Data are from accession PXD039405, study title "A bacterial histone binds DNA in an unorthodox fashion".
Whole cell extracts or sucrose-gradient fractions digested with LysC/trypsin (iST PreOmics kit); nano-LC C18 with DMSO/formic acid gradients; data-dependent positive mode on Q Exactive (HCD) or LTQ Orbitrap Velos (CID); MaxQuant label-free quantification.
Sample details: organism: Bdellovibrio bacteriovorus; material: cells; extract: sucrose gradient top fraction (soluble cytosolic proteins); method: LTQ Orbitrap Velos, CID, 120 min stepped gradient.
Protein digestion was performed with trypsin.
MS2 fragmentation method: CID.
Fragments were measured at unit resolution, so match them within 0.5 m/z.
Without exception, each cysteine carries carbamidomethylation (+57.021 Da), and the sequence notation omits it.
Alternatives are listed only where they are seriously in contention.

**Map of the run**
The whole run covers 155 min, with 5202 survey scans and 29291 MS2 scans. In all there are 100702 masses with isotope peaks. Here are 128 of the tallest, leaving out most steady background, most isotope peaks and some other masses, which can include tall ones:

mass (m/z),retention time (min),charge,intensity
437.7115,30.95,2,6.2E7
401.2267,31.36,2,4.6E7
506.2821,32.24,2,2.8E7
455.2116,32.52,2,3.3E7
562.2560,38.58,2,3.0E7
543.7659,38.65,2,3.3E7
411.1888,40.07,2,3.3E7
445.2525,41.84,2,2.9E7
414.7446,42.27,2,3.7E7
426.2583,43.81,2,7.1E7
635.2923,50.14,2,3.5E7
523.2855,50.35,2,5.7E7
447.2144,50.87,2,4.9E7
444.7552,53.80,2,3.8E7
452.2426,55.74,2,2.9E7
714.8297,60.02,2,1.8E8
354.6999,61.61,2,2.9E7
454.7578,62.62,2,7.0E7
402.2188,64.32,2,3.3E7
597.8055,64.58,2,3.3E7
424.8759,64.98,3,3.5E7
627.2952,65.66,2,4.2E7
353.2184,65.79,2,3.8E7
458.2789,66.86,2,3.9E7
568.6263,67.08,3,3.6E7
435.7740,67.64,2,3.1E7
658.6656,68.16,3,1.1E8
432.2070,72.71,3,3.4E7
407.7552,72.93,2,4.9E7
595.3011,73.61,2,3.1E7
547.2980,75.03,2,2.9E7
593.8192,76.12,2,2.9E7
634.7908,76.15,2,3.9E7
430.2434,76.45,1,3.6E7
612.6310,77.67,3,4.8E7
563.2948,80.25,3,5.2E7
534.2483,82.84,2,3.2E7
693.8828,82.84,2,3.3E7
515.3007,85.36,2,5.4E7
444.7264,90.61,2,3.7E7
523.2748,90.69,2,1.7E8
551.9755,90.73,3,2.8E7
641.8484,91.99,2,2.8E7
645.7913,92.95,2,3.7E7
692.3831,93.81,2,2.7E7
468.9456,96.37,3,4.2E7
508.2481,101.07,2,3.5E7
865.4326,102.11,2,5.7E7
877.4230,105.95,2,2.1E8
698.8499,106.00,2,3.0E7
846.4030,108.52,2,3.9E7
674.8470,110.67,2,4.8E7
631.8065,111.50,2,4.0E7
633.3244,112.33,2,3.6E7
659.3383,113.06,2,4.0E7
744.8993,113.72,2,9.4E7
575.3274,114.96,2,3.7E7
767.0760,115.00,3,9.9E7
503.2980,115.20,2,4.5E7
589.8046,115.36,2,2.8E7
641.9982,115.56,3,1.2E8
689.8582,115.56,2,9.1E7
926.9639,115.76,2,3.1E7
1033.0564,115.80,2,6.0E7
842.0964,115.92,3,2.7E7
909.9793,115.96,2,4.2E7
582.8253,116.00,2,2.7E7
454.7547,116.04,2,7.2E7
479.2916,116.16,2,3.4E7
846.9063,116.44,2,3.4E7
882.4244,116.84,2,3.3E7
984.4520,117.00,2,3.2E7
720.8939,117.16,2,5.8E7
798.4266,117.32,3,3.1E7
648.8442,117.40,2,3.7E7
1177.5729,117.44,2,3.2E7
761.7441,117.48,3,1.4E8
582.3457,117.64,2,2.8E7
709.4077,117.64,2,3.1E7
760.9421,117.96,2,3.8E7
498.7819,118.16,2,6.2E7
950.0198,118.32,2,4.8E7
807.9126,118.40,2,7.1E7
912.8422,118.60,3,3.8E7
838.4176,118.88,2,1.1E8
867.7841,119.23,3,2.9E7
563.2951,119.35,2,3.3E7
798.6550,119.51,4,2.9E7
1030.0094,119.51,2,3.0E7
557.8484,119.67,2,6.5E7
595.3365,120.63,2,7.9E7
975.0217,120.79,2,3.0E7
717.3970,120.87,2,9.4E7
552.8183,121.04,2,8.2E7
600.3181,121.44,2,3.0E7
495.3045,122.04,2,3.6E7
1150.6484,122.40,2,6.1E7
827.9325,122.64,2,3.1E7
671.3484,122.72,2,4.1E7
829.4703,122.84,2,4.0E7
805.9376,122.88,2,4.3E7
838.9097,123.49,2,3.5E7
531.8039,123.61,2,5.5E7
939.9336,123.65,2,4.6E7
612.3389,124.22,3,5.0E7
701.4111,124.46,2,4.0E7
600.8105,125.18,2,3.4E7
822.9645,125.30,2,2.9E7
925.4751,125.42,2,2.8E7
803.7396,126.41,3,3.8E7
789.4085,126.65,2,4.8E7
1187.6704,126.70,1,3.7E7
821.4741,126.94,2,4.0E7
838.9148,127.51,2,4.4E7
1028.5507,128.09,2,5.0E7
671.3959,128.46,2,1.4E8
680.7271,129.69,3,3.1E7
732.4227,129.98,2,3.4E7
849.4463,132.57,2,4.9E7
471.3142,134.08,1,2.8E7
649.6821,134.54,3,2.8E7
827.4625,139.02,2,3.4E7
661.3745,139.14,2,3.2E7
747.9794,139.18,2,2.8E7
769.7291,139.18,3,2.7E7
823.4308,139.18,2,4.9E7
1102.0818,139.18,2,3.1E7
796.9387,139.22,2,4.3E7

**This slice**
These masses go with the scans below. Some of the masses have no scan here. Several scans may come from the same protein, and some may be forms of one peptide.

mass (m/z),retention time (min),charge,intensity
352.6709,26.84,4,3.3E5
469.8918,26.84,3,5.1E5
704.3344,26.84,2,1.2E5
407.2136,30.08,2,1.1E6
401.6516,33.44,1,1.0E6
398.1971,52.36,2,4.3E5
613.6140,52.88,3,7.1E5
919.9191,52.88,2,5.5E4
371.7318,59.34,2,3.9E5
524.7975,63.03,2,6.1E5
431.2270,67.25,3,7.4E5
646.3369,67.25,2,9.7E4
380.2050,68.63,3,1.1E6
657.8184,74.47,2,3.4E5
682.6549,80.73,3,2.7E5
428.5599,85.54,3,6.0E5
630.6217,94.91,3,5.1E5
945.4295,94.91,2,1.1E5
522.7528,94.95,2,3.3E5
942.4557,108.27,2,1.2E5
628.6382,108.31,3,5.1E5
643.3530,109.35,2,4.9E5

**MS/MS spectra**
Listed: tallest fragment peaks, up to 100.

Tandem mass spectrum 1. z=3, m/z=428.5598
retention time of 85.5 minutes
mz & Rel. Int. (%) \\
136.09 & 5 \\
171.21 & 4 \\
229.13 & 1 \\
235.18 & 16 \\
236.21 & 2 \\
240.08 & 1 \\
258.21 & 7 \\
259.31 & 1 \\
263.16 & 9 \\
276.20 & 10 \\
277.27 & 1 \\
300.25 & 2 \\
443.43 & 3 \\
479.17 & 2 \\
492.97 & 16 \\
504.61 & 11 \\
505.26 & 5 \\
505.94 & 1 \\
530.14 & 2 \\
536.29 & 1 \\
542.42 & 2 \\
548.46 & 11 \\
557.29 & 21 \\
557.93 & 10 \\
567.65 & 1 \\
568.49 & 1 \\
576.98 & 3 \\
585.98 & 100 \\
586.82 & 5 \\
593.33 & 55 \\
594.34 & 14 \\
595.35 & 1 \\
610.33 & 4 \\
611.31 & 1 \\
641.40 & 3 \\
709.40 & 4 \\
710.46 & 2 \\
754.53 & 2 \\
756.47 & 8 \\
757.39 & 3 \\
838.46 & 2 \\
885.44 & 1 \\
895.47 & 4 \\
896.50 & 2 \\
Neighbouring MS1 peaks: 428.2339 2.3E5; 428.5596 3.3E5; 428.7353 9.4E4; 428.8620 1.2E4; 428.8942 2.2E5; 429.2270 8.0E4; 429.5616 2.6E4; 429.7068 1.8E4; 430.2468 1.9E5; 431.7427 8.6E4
Annotation: y2 = 276.20 | y5 = 641.40 | y6 = 754.53 | y7++ = 443.43 | y8++ = 492.97 | y9++ = 557.29 | y10++ = 585.98 | b2 = 171.21 | b3 = 300.25 | b9++ = 504.61 | y2-H2O = 258.21 | y9-H2O++ = 548.46 | y10-H2O++ = 576.98
Proposed peptides:
  LGEVMLHIDEK (confident, 99%)

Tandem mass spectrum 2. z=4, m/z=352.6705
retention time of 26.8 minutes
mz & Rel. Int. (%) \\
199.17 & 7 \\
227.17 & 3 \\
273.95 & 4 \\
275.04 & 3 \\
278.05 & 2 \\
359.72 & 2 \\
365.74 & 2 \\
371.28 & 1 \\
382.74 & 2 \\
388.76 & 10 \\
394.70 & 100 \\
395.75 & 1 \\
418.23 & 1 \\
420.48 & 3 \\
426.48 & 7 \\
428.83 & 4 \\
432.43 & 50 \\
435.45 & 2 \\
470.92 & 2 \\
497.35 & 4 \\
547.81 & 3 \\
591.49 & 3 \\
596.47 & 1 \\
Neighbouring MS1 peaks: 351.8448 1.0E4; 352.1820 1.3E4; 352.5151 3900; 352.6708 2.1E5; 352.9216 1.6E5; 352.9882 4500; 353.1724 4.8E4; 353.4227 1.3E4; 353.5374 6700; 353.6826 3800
Annotation: y7++ = 428.83 | y8++ = 497.35 | y9++ = 547.81 | y10++ = 591.49 | y10+++ = 394.70 | y11+++ = 432.43 | b2 = 227.17 | y10-H2O+++ = 388.76 | a2 = 199.17
Proposed peptides:
  IISTHDADHNER (confident, 99%)

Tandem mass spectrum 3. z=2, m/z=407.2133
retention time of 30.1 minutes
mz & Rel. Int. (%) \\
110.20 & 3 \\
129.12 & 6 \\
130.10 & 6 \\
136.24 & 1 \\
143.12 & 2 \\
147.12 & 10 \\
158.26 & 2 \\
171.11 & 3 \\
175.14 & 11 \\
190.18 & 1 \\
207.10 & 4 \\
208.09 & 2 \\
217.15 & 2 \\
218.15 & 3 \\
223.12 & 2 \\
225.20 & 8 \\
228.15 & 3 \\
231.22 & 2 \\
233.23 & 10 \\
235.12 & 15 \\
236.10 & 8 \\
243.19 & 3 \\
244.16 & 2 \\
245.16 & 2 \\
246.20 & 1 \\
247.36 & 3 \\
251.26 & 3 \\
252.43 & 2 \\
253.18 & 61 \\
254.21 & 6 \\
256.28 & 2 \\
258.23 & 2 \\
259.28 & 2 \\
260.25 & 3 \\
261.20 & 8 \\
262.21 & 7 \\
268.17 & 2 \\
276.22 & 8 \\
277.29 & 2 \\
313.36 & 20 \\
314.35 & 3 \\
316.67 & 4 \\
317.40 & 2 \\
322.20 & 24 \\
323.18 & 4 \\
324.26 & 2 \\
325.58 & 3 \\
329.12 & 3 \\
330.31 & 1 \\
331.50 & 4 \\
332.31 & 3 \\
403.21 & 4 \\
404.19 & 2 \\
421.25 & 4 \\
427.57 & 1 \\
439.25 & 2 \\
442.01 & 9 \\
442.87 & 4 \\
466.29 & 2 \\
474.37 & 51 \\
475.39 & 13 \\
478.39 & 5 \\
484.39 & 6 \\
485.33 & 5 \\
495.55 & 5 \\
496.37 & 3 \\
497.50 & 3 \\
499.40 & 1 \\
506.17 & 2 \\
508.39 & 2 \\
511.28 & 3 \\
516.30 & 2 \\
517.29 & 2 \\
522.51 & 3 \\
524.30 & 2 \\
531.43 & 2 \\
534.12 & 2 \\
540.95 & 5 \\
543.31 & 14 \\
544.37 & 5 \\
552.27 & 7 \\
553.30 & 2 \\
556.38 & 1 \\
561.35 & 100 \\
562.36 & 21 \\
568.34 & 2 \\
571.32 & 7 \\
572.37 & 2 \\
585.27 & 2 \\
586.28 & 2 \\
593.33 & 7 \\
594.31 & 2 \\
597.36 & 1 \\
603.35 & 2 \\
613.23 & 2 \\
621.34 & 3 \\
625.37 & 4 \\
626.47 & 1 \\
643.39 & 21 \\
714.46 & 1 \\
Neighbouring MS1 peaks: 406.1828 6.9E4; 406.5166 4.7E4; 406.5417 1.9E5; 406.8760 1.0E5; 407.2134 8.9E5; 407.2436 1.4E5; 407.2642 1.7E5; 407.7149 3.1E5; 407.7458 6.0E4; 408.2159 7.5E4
Annotation: y1 = 175.14 | y2 = 262.21 | y4 = 474.37 | y5 = 561.35 | b2 = 253.18 | b4 = 439.25 | b5 = 552.27 | y2-NH3 = 245.16 | y5-H2O = 543.31 | b2-H2O = 235.12 | b3-H2O = 322.20 | b4-H2O = 421.25 | b6-H2O = 621.34 | a2 = 225.20 | immonium H = 110.20 | y4 13C = 475.39 | b5 13C = 553.30 | y5 13C = 562.36
Proposed peptides:
  DHSVLSR (likely, 75%)

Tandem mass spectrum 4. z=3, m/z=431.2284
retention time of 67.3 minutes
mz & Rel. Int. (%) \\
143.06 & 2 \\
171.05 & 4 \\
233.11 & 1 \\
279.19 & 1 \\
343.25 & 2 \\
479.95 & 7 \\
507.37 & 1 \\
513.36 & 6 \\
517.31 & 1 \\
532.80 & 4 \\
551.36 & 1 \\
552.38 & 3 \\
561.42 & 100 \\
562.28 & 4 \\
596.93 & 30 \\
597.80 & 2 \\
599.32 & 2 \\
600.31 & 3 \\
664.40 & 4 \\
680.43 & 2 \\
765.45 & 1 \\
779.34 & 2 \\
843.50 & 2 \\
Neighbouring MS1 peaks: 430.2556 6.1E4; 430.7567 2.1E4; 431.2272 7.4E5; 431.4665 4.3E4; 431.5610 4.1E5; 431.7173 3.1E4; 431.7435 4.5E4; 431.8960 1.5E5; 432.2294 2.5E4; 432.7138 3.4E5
Annotation: y3 = 343.25 | y6 = 680.43 | y7 = 843.50 | y8++ = 479.95 | y9++ = 561.42 | y10++ = 596.93 | b2 = 171.05 | y9-H2O++ = 552.38
Proposed peptides:
  VAYDYSIHPVK (confident, 99%)

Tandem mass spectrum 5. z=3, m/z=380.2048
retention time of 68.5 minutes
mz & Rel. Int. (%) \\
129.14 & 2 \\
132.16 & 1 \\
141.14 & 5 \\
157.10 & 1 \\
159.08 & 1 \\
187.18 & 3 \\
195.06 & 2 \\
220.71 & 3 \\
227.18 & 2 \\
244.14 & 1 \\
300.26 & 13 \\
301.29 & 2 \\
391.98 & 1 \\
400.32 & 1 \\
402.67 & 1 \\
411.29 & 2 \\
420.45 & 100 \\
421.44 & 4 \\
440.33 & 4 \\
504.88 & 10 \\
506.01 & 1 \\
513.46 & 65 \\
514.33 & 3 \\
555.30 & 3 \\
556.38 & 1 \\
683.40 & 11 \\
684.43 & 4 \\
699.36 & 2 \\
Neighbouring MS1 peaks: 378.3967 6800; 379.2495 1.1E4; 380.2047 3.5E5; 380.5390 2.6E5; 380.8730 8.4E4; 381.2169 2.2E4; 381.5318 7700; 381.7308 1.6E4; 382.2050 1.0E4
Annotation: y4 = 440.33 | y4++ = 220.71 | y5 = 555.30 | y7 = 683.40 | y9++ = 420.45 | y10++ = 513.46 | b2 = 300.26 | b7 = 699.36 | y1-H2O = 129.14 | y9-H2O++ = 411.29 | y5 13C = 556.38 | y7 13C = 684.43
Proposed peptides:
  IWGVGADVGHK (confident, 99%)

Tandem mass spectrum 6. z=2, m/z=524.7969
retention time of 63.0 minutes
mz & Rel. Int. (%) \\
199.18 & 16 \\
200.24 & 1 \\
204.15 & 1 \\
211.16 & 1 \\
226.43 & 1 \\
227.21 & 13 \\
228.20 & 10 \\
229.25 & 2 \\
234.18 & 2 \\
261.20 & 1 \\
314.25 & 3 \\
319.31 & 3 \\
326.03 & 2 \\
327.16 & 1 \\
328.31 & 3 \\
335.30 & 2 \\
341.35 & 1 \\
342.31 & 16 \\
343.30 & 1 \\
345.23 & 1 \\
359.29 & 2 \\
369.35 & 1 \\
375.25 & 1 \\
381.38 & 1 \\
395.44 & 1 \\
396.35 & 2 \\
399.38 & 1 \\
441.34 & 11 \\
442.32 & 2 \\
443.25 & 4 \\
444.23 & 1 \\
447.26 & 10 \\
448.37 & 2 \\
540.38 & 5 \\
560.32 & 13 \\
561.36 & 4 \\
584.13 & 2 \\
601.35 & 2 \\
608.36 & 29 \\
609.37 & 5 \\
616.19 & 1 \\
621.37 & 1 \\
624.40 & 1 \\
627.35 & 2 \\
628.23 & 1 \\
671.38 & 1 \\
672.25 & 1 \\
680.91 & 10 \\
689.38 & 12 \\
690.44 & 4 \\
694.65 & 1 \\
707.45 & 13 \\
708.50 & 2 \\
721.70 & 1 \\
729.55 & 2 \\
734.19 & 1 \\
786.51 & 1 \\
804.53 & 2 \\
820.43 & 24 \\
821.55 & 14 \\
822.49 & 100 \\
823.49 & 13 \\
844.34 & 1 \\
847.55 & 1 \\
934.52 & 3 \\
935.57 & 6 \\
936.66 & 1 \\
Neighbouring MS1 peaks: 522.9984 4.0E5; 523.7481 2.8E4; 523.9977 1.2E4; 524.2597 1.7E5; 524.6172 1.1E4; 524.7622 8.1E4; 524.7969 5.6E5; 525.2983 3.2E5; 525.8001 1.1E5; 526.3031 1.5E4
Annotation: y6 = 608.36 | y7 = 707.45 | y8 = 822.49 | y9 = 935.57 | b2 = 227.21 | b3 = 342.31 | b4 = 441.34 | b5 = 540.38 | b6 = 627.35 | y7-H2O = 689.38 | y8-H2O = 804.53 | a2 = 199.18 | a3 = 314.25 | b4 13C = 442.32 | b6 13C = 628.23 | y7 13C = 708.50 | y8 13C = 823.49 | y9 13C = 936.66
Proposed peptides:
  IIDVVSSTSK (confident, 99%)

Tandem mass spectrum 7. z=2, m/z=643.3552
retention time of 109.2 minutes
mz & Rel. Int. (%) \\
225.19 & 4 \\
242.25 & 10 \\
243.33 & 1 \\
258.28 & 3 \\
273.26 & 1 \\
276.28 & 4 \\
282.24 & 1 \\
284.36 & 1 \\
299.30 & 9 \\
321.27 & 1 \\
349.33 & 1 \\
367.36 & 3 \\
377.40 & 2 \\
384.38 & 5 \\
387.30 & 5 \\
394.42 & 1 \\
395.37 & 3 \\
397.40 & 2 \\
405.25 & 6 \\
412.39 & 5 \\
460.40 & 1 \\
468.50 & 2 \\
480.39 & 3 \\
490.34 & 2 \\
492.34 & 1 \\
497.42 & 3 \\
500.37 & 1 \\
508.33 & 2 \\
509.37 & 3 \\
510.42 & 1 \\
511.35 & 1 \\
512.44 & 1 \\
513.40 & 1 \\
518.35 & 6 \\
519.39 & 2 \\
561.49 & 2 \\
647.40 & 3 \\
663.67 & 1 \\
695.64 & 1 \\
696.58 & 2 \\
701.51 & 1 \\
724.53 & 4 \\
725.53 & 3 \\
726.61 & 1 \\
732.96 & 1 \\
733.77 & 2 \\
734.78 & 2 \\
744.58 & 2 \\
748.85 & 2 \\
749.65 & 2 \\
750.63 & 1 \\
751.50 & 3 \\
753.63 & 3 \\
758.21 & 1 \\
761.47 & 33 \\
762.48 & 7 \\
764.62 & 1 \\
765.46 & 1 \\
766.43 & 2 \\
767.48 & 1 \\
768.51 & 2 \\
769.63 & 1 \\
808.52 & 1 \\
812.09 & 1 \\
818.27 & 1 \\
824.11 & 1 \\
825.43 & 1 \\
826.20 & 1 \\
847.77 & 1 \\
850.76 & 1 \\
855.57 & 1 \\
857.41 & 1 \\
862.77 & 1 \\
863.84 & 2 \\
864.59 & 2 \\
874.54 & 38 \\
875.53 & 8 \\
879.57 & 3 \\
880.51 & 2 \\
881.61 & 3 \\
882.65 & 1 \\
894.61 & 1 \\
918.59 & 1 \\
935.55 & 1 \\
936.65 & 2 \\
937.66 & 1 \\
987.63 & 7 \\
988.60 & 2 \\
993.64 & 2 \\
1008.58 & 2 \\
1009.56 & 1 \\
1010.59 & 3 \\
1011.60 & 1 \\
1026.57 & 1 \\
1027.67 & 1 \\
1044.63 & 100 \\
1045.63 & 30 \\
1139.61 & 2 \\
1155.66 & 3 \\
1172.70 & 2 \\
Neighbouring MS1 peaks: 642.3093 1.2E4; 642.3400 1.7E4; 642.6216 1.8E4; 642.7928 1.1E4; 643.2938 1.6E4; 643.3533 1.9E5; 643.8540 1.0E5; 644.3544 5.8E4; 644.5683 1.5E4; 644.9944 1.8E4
Annotation: y2 = 276.28 | y3 = 405.25 | y4 = 518.35 | y5 = 647.40 | y6 = 761.47 | y7 = 874.54 | y8 = 987.63 | y9 = 1044.63 | y10 = 1172.70 | b2 = 242.25 | b3 = 299.30 | b4 = 412.39 | b8 = 881.61 | b9 = 1010.59 | y2-H2O = 258.28 | y3-H2O = 387.30 | y10-NH3 = 1155.66 | b2-NH3 = 225.19 | b4-NH3 = 395.37 | b7-NH3 = 751.50 | a4 = 384.38 | a5 = 497.42 | y4 13C = 519.39 | y6 13C = 762.48 | y7 13C = 875.53 | b8 13C = 882.65 | y8 13C = 988.60 | b9 13C = 1011.60 | y9 13C = 1045.63
Proposed peptides:
  IQGLLNELEEK (confident, 99%)

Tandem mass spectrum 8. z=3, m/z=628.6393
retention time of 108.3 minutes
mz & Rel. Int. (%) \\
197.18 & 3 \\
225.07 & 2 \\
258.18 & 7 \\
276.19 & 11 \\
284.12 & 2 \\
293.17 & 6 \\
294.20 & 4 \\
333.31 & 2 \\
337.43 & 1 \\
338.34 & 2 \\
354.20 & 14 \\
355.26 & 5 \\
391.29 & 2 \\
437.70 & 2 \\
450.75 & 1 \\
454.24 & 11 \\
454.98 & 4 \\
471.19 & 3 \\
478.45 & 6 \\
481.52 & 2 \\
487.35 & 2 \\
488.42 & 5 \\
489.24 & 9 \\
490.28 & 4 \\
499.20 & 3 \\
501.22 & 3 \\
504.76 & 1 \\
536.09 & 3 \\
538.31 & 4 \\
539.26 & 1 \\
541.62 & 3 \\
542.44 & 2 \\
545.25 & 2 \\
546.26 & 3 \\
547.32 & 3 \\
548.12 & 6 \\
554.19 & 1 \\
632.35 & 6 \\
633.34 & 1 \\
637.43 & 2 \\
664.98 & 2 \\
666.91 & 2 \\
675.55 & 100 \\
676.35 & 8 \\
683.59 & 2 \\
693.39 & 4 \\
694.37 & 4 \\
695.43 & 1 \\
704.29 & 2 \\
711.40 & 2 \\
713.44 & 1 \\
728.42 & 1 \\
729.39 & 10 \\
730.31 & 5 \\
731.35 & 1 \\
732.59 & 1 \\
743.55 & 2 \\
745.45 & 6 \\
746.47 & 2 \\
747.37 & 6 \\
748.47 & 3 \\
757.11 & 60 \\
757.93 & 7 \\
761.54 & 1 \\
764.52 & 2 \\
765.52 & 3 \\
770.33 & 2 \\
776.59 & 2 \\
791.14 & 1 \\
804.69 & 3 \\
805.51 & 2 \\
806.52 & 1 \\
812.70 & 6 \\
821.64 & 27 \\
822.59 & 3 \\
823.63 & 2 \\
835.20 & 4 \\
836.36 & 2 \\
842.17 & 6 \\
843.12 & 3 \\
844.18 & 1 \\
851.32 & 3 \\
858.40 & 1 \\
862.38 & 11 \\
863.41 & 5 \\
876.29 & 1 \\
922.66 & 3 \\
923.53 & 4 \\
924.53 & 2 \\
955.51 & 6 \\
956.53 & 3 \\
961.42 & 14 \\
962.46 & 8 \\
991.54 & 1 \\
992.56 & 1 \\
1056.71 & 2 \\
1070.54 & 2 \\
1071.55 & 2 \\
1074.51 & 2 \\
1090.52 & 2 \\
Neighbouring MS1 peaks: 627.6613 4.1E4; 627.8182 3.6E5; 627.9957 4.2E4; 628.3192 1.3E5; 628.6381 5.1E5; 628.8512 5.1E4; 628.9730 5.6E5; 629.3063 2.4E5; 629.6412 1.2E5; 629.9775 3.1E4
Annotation: y2 = 276.19 | y3 = 391.29 | y4 = 538.31 | y7++ = 454.24 | y11++ = 675.55 | y12++ = 757.11 | y13++ = 821.64 | b7 = 862.38 | b8++ = 489.24 | b9++ = 546.26 | y2-H2O = 258.18 | b2-H2O = 225.07 | b3-H2O = 354.20 | b6-H2O = 729.39 | b3-H2O 13C = 355.26 | y4 13C = 539.26 | b6-H2O 13C = 730.31 | b7 13C = 863.41
Proposed peptides:
  EIEYLVDDNRVFDEK (confident, 99%)

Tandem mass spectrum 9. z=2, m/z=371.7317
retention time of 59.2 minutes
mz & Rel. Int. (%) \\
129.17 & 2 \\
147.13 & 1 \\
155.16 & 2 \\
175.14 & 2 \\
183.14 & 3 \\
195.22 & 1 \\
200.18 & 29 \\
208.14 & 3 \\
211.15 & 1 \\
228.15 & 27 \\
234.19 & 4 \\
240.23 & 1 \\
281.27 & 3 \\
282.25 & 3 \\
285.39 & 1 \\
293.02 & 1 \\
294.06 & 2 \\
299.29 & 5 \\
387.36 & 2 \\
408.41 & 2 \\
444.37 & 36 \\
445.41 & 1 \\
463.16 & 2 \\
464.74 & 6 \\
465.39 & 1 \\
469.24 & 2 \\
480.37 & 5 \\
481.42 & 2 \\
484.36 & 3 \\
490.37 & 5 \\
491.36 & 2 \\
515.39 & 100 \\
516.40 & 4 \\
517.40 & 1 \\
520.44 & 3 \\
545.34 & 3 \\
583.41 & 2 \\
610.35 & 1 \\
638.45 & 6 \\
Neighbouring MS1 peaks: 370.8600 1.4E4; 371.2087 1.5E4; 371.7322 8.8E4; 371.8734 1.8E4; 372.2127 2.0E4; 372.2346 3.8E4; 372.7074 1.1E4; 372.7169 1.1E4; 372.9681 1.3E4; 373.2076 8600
Annotation: y1 = 175.14 | y3 = 387.36 | y4 = 444.37 | y5 = 515.39 | b2 = 228.15 | b3 = 299.29 | b3-H2O = 281.27 | b3-NH3 = 282.25 | a2 = 200.18 | y4 13C = 445.41 | y5 13C = 516.40
Proposed peptides:
  NLAGIVR (confident, 98%)

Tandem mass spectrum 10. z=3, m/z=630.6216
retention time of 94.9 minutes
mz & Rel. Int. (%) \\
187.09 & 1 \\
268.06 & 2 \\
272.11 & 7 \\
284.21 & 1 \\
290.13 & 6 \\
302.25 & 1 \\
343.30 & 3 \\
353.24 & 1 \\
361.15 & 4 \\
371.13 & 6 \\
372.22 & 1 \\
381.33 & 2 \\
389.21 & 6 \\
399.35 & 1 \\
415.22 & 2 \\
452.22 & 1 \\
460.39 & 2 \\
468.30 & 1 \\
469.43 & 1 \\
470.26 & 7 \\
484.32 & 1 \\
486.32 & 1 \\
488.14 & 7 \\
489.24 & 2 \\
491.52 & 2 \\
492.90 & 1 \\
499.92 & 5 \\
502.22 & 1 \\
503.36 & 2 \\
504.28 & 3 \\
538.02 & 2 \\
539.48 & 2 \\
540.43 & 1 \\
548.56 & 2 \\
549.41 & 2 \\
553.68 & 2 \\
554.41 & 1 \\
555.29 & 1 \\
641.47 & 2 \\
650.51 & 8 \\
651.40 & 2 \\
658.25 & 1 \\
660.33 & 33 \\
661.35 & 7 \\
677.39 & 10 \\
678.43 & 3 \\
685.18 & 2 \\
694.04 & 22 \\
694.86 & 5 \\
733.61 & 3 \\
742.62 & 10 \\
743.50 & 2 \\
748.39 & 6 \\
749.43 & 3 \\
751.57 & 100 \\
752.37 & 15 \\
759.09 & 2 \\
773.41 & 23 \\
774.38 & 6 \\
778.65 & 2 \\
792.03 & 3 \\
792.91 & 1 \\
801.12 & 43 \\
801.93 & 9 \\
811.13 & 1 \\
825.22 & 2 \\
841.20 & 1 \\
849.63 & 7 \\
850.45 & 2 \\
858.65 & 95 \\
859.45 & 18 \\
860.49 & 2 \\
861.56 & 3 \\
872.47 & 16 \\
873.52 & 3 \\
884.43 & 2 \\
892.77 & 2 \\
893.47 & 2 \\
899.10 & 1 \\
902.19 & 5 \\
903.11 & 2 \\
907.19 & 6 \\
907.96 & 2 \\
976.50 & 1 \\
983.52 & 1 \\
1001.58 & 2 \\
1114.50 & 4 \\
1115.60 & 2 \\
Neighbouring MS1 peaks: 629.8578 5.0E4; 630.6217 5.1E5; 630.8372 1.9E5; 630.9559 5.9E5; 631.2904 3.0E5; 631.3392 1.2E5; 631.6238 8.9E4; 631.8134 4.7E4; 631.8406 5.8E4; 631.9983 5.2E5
Annotation: y6 = 677.39 | y7 = 748.39 | y8 = 861.56 | y9++ = 499.92 | y11++ = 650.51 | y12++ = 694.04 | y13++ = 751.57 | y14++ = 801.12 | y15++ = 858.65 | y16++ = 902.19 | b3 = 290.13 | b4 = 389.21 | b5 = 504.28 | b16++ = 872.47 | y6-NH3 = 660.33 | y13-H2O++ = 742.62 | y14-H2O++ = 792.03 | b3-H2O = 272.11 | b4-H2O = 371.13 | a4 = 361.15 | b4-H2O 13C = 372.22 | y6-NH3 13C = 661.35 | y6 13C = 678.43 | y7 13C = 749.43
Proposed peptides:
  SSDVDSWDHLASSENIK (confident, 99%)

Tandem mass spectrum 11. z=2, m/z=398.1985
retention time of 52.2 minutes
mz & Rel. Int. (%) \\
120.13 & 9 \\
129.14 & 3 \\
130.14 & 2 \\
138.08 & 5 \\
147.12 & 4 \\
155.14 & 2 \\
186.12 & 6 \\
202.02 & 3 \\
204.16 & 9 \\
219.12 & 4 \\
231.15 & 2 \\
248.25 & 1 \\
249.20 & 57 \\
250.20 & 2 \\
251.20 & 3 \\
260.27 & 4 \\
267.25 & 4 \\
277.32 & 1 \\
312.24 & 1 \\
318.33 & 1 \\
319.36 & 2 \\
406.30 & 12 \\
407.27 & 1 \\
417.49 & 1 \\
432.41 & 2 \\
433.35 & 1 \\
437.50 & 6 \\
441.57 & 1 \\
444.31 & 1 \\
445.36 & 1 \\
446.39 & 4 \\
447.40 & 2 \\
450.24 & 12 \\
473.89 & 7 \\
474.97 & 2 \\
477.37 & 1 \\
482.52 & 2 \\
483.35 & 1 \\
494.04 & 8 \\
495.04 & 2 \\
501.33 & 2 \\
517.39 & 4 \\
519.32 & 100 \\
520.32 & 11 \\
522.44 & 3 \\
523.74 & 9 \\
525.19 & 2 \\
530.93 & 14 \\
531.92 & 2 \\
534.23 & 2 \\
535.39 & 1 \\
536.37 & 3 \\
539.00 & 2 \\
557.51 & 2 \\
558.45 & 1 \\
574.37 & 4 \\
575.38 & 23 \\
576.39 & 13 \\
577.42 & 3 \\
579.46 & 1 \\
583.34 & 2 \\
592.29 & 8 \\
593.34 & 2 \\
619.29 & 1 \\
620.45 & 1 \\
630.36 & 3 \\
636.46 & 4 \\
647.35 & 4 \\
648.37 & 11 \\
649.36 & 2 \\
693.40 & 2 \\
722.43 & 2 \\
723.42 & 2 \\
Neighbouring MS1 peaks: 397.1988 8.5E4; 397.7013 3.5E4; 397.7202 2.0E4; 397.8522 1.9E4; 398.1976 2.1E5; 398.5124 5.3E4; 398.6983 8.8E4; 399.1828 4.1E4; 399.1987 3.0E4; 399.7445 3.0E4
Annotation: y1 = 147.12 | y2 = 204.16 | y4 = 406.30 | y5 = 519.32 | y6 = 648.37 | b5 = 592.29 | b6 = 649.36 | y1-H2O = 129.14 | y2-H2O = 186.12 | y6-H2O = 630.36 | b5-H2O = 574.37 | a2 = 249.20 | y4 13C = 407.27 | y5 13C = 520.32 | b5 13C = 593.34
Proposed peptides:
  FEISDGK (confident, 99%)

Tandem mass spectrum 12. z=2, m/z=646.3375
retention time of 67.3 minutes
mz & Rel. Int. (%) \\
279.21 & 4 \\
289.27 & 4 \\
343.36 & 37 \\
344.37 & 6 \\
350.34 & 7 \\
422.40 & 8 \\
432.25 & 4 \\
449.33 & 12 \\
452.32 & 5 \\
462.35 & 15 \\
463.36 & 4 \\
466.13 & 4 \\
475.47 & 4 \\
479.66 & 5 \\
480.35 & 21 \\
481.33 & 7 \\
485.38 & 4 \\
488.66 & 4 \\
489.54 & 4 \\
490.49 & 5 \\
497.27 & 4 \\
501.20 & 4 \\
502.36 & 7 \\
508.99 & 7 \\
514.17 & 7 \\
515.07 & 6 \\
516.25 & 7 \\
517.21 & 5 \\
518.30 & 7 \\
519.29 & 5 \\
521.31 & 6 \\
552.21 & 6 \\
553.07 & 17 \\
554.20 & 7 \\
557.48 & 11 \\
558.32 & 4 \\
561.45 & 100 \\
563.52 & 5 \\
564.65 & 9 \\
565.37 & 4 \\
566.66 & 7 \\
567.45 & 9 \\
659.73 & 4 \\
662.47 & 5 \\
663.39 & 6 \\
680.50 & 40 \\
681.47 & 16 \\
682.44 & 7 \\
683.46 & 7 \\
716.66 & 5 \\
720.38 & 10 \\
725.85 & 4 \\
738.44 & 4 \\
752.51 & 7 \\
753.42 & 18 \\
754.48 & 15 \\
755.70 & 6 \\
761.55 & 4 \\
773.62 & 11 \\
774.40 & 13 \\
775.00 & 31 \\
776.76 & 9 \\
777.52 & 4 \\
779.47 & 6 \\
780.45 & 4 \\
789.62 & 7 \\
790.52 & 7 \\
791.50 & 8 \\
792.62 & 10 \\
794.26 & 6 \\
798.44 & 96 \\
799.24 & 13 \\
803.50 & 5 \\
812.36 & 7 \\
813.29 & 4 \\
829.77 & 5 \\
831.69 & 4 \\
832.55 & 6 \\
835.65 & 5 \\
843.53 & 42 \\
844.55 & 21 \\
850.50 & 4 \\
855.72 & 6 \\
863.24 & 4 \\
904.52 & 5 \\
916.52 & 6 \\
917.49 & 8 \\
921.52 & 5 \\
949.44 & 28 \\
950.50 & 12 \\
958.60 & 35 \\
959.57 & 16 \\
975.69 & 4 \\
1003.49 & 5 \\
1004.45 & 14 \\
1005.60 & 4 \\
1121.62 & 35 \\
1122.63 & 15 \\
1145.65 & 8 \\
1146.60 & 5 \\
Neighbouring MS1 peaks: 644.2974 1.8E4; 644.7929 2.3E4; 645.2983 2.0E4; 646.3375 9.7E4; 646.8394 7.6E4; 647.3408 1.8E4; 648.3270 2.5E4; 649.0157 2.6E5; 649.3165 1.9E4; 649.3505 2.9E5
Same neutral mass as scan 4, at another charge and at about the same time. Recurring here: that scan's y3, y6, y7 and y9++.
Annotation: y3 = 343.36 | y4 = 480.35 | y6 = 680.50 | y7 = 843.53 | y7++ = 422.40 | y8 = 958.60 | y9 = 1121.62 | y9++ = 561.45 | b4 = 449.33 | b7 = 812.36 | b8 = 949.44 | b10 = 1145.65 | y4-H2O = 462.35 | y6-H2O = 662.47 | a8 = 921.52 | y4 13C = 481.33 | y6 13C = 681.47 | b7 13C = 813.29 | y7 13C = 844.55 | b8 13C = 950.50 | y8 13C = 959.57 | y9 13C = 1122.63 | b10 13C = 1146.60
Proposed peptides:
  VAYDYSIHPVK (confident, 99%)

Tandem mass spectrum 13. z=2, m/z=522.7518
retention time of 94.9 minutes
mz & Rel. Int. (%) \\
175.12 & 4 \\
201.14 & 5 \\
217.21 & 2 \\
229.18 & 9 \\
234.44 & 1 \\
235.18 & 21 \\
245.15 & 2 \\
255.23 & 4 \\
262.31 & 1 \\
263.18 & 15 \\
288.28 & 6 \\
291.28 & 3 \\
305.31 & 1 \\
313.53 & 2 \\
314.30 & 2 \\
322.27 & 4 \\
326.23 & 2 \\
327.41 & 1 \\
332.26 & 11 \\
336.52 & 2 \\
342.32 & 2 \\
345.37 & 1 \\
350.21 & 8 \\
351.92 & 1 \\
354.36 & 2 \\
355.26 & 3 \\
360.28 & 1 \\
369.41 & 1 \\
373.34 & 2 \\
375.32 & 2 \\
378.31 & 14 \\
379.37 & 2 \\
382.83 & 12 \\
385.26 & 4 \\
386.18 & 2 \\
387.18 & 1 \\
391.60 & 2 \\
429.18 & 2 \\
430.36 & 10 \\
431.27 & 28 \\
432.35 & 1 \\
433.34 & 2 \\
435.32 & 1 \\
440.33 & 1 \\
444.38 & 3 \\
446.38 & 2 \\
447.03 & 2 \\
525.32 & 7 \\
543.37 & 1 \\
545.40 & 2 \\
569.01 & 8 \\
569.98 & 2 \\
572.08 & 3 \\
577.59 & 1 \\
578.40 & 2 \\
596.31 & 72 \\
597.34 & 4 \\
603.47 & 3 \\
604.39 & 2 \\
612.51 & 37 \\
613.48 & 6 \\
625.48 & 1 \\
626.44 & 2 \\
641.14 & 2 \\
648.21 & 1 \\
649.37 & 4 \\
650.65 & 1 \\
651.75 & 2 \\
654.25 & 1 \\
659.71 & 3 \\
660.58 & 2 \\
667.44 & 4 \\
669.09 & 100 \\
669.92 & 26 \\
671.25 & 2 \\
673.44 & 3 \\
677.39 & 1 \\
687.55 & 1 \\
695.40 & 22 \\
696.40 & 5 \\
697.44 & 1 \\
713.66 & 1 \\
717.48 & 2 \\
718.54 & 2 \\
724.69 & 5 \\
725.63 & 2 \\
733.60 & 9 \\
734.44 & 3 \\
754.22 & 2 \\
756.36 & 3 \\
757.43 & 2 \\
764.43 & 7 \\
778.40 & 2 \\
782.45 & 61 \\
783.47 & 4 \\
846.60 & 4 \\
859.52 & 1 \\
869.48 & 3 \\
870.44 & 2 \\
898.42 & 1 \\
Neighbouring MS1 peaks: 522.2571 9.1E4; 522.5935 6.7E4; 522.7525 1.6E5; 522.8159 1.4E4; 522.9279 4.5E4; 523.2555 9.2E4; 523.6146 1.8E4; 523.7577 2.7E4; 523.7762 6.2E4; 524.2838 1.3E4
Annotation: y3 = 291.28 | y4 = 378.31 | y5 = 525.32 | y6 = 596.31 | y7 = 695.40 | y8 = 782.45 | b2 = 263.18 | b3 = 350.21 | b6 = 667.44 | y6-H2O = 578.40 | y8-H2O = 764.43 | y8-H2O++ = 382.83 | b3-H2O = 332.26 | b4-H2O = 431.27 | b6-H2O = 649.37 | a2 = 235.18 | a3 = 322.27 | y4 13C = 379.37 | b4-H2O 13C = 432.35 | y6 13C = 597.34 | y7 13C = 696.40
Proposed peptides:
  DFSVAFSGSK (confident, 99%)

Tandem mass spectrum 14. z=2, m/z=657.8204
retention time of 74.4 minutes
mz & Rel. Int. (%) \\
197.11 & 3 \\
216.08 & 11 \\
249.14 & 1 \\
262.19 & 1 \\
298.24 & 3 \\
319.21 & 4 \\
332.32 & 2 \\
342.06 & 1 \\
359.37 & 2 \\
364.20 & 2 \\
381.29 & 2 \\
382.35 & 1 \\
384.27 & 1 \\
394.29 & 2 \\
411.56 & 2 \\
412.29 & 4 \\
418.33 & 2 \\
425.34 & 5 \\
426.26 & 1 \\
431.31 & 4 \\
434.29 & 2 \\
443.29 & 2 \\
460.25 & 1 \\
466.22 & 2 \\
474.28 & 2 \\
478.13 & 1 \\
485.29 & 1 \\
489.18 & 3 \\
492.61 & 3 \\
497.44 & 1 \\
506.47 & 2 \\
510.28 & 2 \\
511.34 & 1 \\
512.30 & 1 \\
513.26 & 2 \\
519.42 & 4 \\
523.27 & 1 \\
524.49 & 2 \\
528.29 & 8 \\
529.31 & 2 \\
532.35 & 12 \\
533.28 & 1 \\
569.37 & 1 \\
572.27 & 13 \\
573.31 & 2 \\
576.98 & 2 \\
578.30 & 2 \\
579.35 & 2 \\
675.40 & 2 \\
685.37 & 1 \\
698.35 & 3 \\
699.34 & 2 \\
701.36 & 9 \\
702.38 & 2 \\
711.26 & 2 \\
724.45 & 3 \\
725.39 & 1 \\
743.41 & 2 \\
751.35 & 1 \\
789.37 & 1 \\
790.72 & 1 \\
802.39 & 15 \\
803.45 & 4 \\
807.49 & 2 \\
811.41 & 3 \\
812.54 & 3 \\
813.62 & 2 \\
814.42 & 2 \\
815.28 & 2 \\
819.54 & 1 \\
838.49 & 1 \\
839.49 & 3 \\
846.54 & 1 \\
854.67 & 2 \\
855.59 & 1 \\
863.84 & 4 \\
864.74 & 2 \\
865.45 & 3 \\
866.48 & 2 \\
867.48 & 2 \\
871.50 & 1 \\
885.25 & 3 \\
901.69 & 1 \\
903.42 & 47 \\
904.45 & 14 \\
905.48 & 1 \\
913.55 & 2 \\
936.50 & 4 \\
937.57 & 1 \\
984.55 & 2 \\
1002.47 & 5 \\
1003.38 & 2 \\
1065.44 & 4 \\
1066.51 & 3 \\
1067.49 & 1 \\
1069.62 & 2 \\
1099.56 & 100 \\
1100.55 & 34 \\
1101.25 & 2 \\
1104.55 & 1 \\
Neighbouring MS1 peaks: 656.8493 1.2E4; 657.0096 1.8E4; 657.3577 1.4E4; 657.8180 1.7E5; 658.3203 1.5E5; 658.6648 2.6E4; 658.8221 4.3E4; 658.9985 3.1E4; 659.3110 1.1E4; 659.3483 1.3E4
Annotation: y3 = 425.34 | y4 = 572.27 | y5 = 701.36 | y6 = 802.39 | y7 = 903.42 | y8 = 1002.47 | y9 = 1099.56 | b2 = 216.08 | b4 = 412.29 | b5 = 513.26 | y3 13C = 426.26 | y4 13C = 573.31 | y5 13C = 702.38 | y6 13C = 803.45 | y7 13C = 904.45 | y8 13C = 1003.38 | y9 13C = 1100.55
Proposed peptides:
  SQPVTTEFYSR (confident, 99%)

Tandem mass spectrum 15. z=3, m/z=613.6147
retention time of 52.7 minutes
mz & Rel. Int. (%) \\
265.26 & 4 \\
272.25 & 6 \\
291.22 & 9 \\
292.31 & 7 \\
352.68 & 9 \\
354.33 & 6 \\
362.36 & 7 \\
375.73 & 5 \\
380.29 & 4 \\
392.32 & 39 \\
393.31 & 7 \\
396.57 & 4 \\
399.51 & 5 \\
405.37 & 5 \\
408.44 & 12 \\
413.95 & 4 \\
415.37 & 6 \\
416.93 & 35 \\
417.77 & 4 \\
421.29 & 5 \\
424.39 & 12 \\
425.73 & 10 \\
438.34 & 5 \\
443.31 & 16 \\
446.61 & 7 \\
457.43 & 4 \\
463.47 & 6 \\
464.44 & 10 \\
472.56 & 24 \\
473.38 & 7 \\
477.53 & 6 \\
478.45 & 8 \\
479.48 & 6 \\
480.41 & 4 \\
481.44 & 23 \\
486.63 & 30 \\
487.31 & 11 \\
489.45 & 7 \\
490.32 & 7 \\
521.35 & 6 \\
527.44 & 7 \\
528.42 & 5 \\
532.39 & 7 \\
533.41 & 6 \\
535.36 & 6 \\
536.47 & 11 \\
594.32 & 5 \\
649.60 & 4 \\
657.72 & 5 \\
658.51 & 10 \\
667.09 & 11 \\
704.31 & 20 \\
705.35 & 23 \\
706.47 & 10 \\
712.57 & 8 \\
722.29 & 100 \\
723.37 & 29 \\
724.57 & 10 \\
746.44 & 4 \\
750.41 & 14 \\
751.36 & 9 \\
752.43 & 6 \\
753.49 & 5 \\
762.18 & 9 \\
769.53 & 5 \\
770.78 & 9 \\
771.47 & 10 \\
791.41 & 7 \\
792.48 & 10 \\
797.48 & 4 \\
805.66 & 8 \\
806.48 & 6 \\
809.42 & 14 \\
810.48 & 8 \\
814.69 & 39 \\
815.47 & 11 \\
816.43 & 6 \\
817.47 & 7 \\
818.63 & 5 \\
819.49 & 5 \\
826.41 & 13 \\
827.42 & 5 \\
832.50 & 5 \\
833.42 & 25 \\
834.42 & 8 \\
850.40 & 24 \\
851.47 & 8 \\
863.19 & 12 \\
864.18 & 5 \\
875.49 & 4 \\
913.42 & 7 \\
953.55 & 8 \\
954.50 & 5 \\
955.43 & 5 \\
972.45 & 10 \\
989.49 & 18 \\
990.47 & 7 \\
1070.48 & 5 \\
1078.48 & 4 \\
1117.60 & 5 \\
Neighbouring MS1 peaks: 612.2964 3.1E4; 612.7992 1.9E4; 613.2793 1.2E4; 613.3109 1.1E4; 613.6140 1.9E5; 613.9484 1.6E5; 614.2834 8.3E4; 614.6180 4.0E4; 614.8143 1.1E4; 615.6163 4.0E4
Annotation: y3 = 291.22 | y4 = 392.32 | y6 = 594.32 | y7 = 722.29 | y8 = 850.40 | y8++ = 425.73 | y10 = 1070.48 | y13+++ = 481.44 | y14++ = 770.78 | y15++ = 814.69 | y16++ = 863.19 | b5 = 535.36 | b7 = 769.53 | b8 = 826.41 | b9 = 989.49 | b10 = 1117.60 | b12++ = 667.09 | y7-H2O = 704.31 | y7-NH3 = 705.35 | y8-NH3 = 833.42 | y8-H2O++ = 416.93 | b9-NH3 = 972.45 | b15-H2O++ or b8-NH3 = 809.42 | y4 13C = 393.31 | y7-NH3 13C = 706.47 | y7 13C = 723.37 | b8 13C = 827.42 | y8-NH3 13C = 834.42 | y8 13C = 851.47 | b9 13C = 990.47
Proposed peptides:
  NPSVHSFGYQQSDTSGK (confident, 99%)

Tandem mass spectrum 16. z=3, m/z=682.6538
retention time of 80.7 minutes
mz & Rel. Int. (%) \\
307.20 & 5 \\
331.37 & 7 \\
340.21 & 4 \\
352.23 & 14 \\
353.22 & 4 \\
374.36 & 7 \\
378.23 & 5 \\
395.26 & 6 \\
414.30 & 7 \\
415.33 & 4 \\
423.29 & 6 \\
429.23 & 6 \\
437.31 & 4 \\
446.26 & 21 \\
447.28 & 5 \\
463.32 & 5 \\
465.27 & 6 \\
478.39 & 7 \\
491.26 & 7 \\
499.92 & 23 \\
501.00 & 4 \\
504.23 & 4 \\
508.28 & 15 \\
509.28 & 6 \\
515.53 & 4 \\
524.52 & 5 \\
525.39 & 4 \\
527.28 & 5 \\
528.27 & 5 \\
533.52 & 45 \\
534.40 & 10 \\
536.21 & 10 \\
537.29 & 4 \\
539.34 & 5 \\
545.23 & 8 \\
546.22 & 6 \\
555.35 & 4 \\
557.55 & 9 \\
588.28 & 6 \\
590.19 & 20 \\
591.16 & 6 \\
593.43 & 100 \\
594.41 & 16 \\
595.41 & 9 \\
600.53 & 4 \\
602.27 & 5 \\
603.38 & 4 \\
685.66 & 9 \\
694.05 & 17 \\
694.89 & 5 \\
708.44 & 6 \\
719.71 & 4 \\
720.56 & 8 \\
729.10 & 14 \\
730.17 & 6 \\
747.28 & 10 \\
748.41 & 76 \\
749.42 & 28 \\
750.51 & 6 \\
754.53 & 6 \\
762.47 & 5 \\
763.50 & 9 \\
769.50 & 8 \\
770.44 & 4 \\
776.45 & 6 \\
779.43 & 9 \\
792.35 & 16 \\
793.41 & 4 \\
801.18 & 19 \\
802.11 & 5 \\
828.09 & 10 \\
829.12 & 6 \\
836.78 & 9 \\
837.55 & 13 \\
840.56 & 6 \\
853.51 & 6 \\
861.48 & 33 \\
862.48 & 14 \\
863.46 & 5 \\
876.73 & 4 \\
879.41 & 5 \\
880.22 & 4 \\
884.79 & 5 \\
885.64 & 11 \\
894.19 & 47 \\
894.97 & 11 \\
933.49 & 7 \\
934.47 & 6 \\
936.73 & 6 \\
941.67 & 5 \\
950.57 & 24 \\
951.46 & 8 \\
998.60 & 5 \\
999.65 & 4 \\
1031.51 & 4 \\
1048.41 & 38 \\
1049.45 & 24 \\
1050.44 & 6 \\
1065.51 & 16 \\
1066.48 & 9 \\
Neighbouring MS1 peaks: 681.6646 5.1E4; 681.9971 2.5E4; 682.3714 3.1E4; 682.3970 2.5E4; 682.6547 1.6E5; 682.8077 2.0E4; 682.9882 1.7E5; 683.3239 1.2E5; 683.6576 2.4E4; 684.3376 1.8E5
Compared with scan 10, this peptide measures about 156.10 Da heavier. Shared peaks include scan 10's y7, y8, y9++, y12++ and y14++. Moved by the same mass, divided by the ion's charge: scan 10's b3 to 446.26 (b4 here), b4 to 545.23 (b5 here), b16++ to 950.57 (b17++ here).
Annotation: y5 = 590.19 | y7 = 748.41 | y8 = 861.48 | y9 = 998.60 | y9++ = 499.92 | y10++ = 557.55 | y12++ = 694.05 | y14++ = 801.18 | b4 = 446.26 | b5 = 545.23 | b7 = 747.28 | b8 = 933.49 | b9 = 1048.41 | b10++ = 593.43 | b13++ = 729.10 | b15++ = 836.78 | b16++ = 894.19 | b17++ = 950.57 | b4-NH3 = 429.23 | b5-H2O = 527.28 | b14-H2O++ = 763.50 | b15-H2O++ = 828.09 | b4 13C = 447.28 | y5 13C = 591.16 | y7 13C = 749.42 | y8 13C = 862.48 | y9 13C = 999.65 | b9 13C = 1049.45
Proposed peptides:
  RSSDVDSWDHLASSENIK (confident, 99%)

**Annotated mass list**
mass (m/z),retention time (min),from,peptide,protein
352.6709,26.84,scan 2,IISTHDADHNER,Uncharacterized protein (Q6MJT8)
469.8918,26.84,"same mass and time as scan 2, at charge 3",IISTHDADHNER,Uncharacterized protein (Q6MJT8)
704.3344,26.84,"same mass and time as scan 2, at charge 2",IISTHDADHNER,Uncharacterized protein (Q6MJT8)
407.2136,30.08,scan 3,DHSVLSR (uncertain),"Uncharacterized protein (Q6MJT8), if the peptide is right"
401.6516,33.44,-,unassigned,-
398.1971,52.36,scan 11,FEISDGK,Uncharacterized protein (Q6MJT8)
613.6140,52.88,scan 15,NPSVHSFGYQQSDTSGK,Uncharacterized protein (Q6MJT8)
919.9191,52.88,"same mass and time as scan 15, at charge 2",NPSVHSFGYQQSDTSGK,Uncharacterized protein (Q6MJT8)
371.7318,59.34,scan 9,NLAGIVR,Uncharacterized protein (Q6MJT8)
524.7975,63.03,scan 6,IIDVVSSTSK,Uncharacterized protein (Q6MJT8)
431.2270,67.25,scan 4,VAYDYSIHPVK,Uncharacterized protein (Q6MJT8)
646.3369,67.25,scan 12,VAYDYSIHPVK,Uncharacterized protein (Q6MJT8)
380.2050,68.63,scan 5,IWGVGADVGHK,Uncharacterized protein (Q6MJT8)
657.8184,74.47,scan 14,SQPVTTEFYSR,Uncharacterized protein (Q6MJT8)
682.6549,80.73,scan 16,RSSDVDSWDHLASSENIK,Uncharacterized protein (Q6MJT8)
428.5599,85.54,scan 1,LGEVMLHIDEK,Uncharacterized protein (Q6MJT8)
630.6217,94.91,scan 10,SSDVDSWDHLASSENIK,Uncharacterized protein (Q6MJT8)
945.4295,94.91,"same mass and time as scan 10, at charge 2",SSDVDSWDHLASSENIK,Uncharacterized protein (Q6MJT8)
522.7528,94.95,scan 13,DFSVAFSGSK,Uncharacterized protein (Q6MJT8)
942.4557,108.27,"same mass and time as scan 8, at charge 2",EIEYLVDDNRVFDEK,Uncharacterized protein (Q6MJT8)
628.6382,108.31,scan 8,EIEYLVDDNRVFDEK,Uncharacterized protein (Q6MJT8)
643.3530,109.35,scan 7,IQGLLNELEEK,Uncharacterized protein (Q6MJT8)

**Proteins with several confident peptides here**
- Scans 1, 2, 4, 5, 6, 7, 8, 9, 10, 11, 12, 13, 14, 15 and 16: 14 peptides of Uncharacterized protein (Bd2680, Q6MJT8). These scans cover residues 93-102, 194-211, 270-281, 359-376, 473-489, 548-557, 628-638, 848-880, 932-942 and 1038-1048 of its 1572 residues. Scan 3 may belong here too.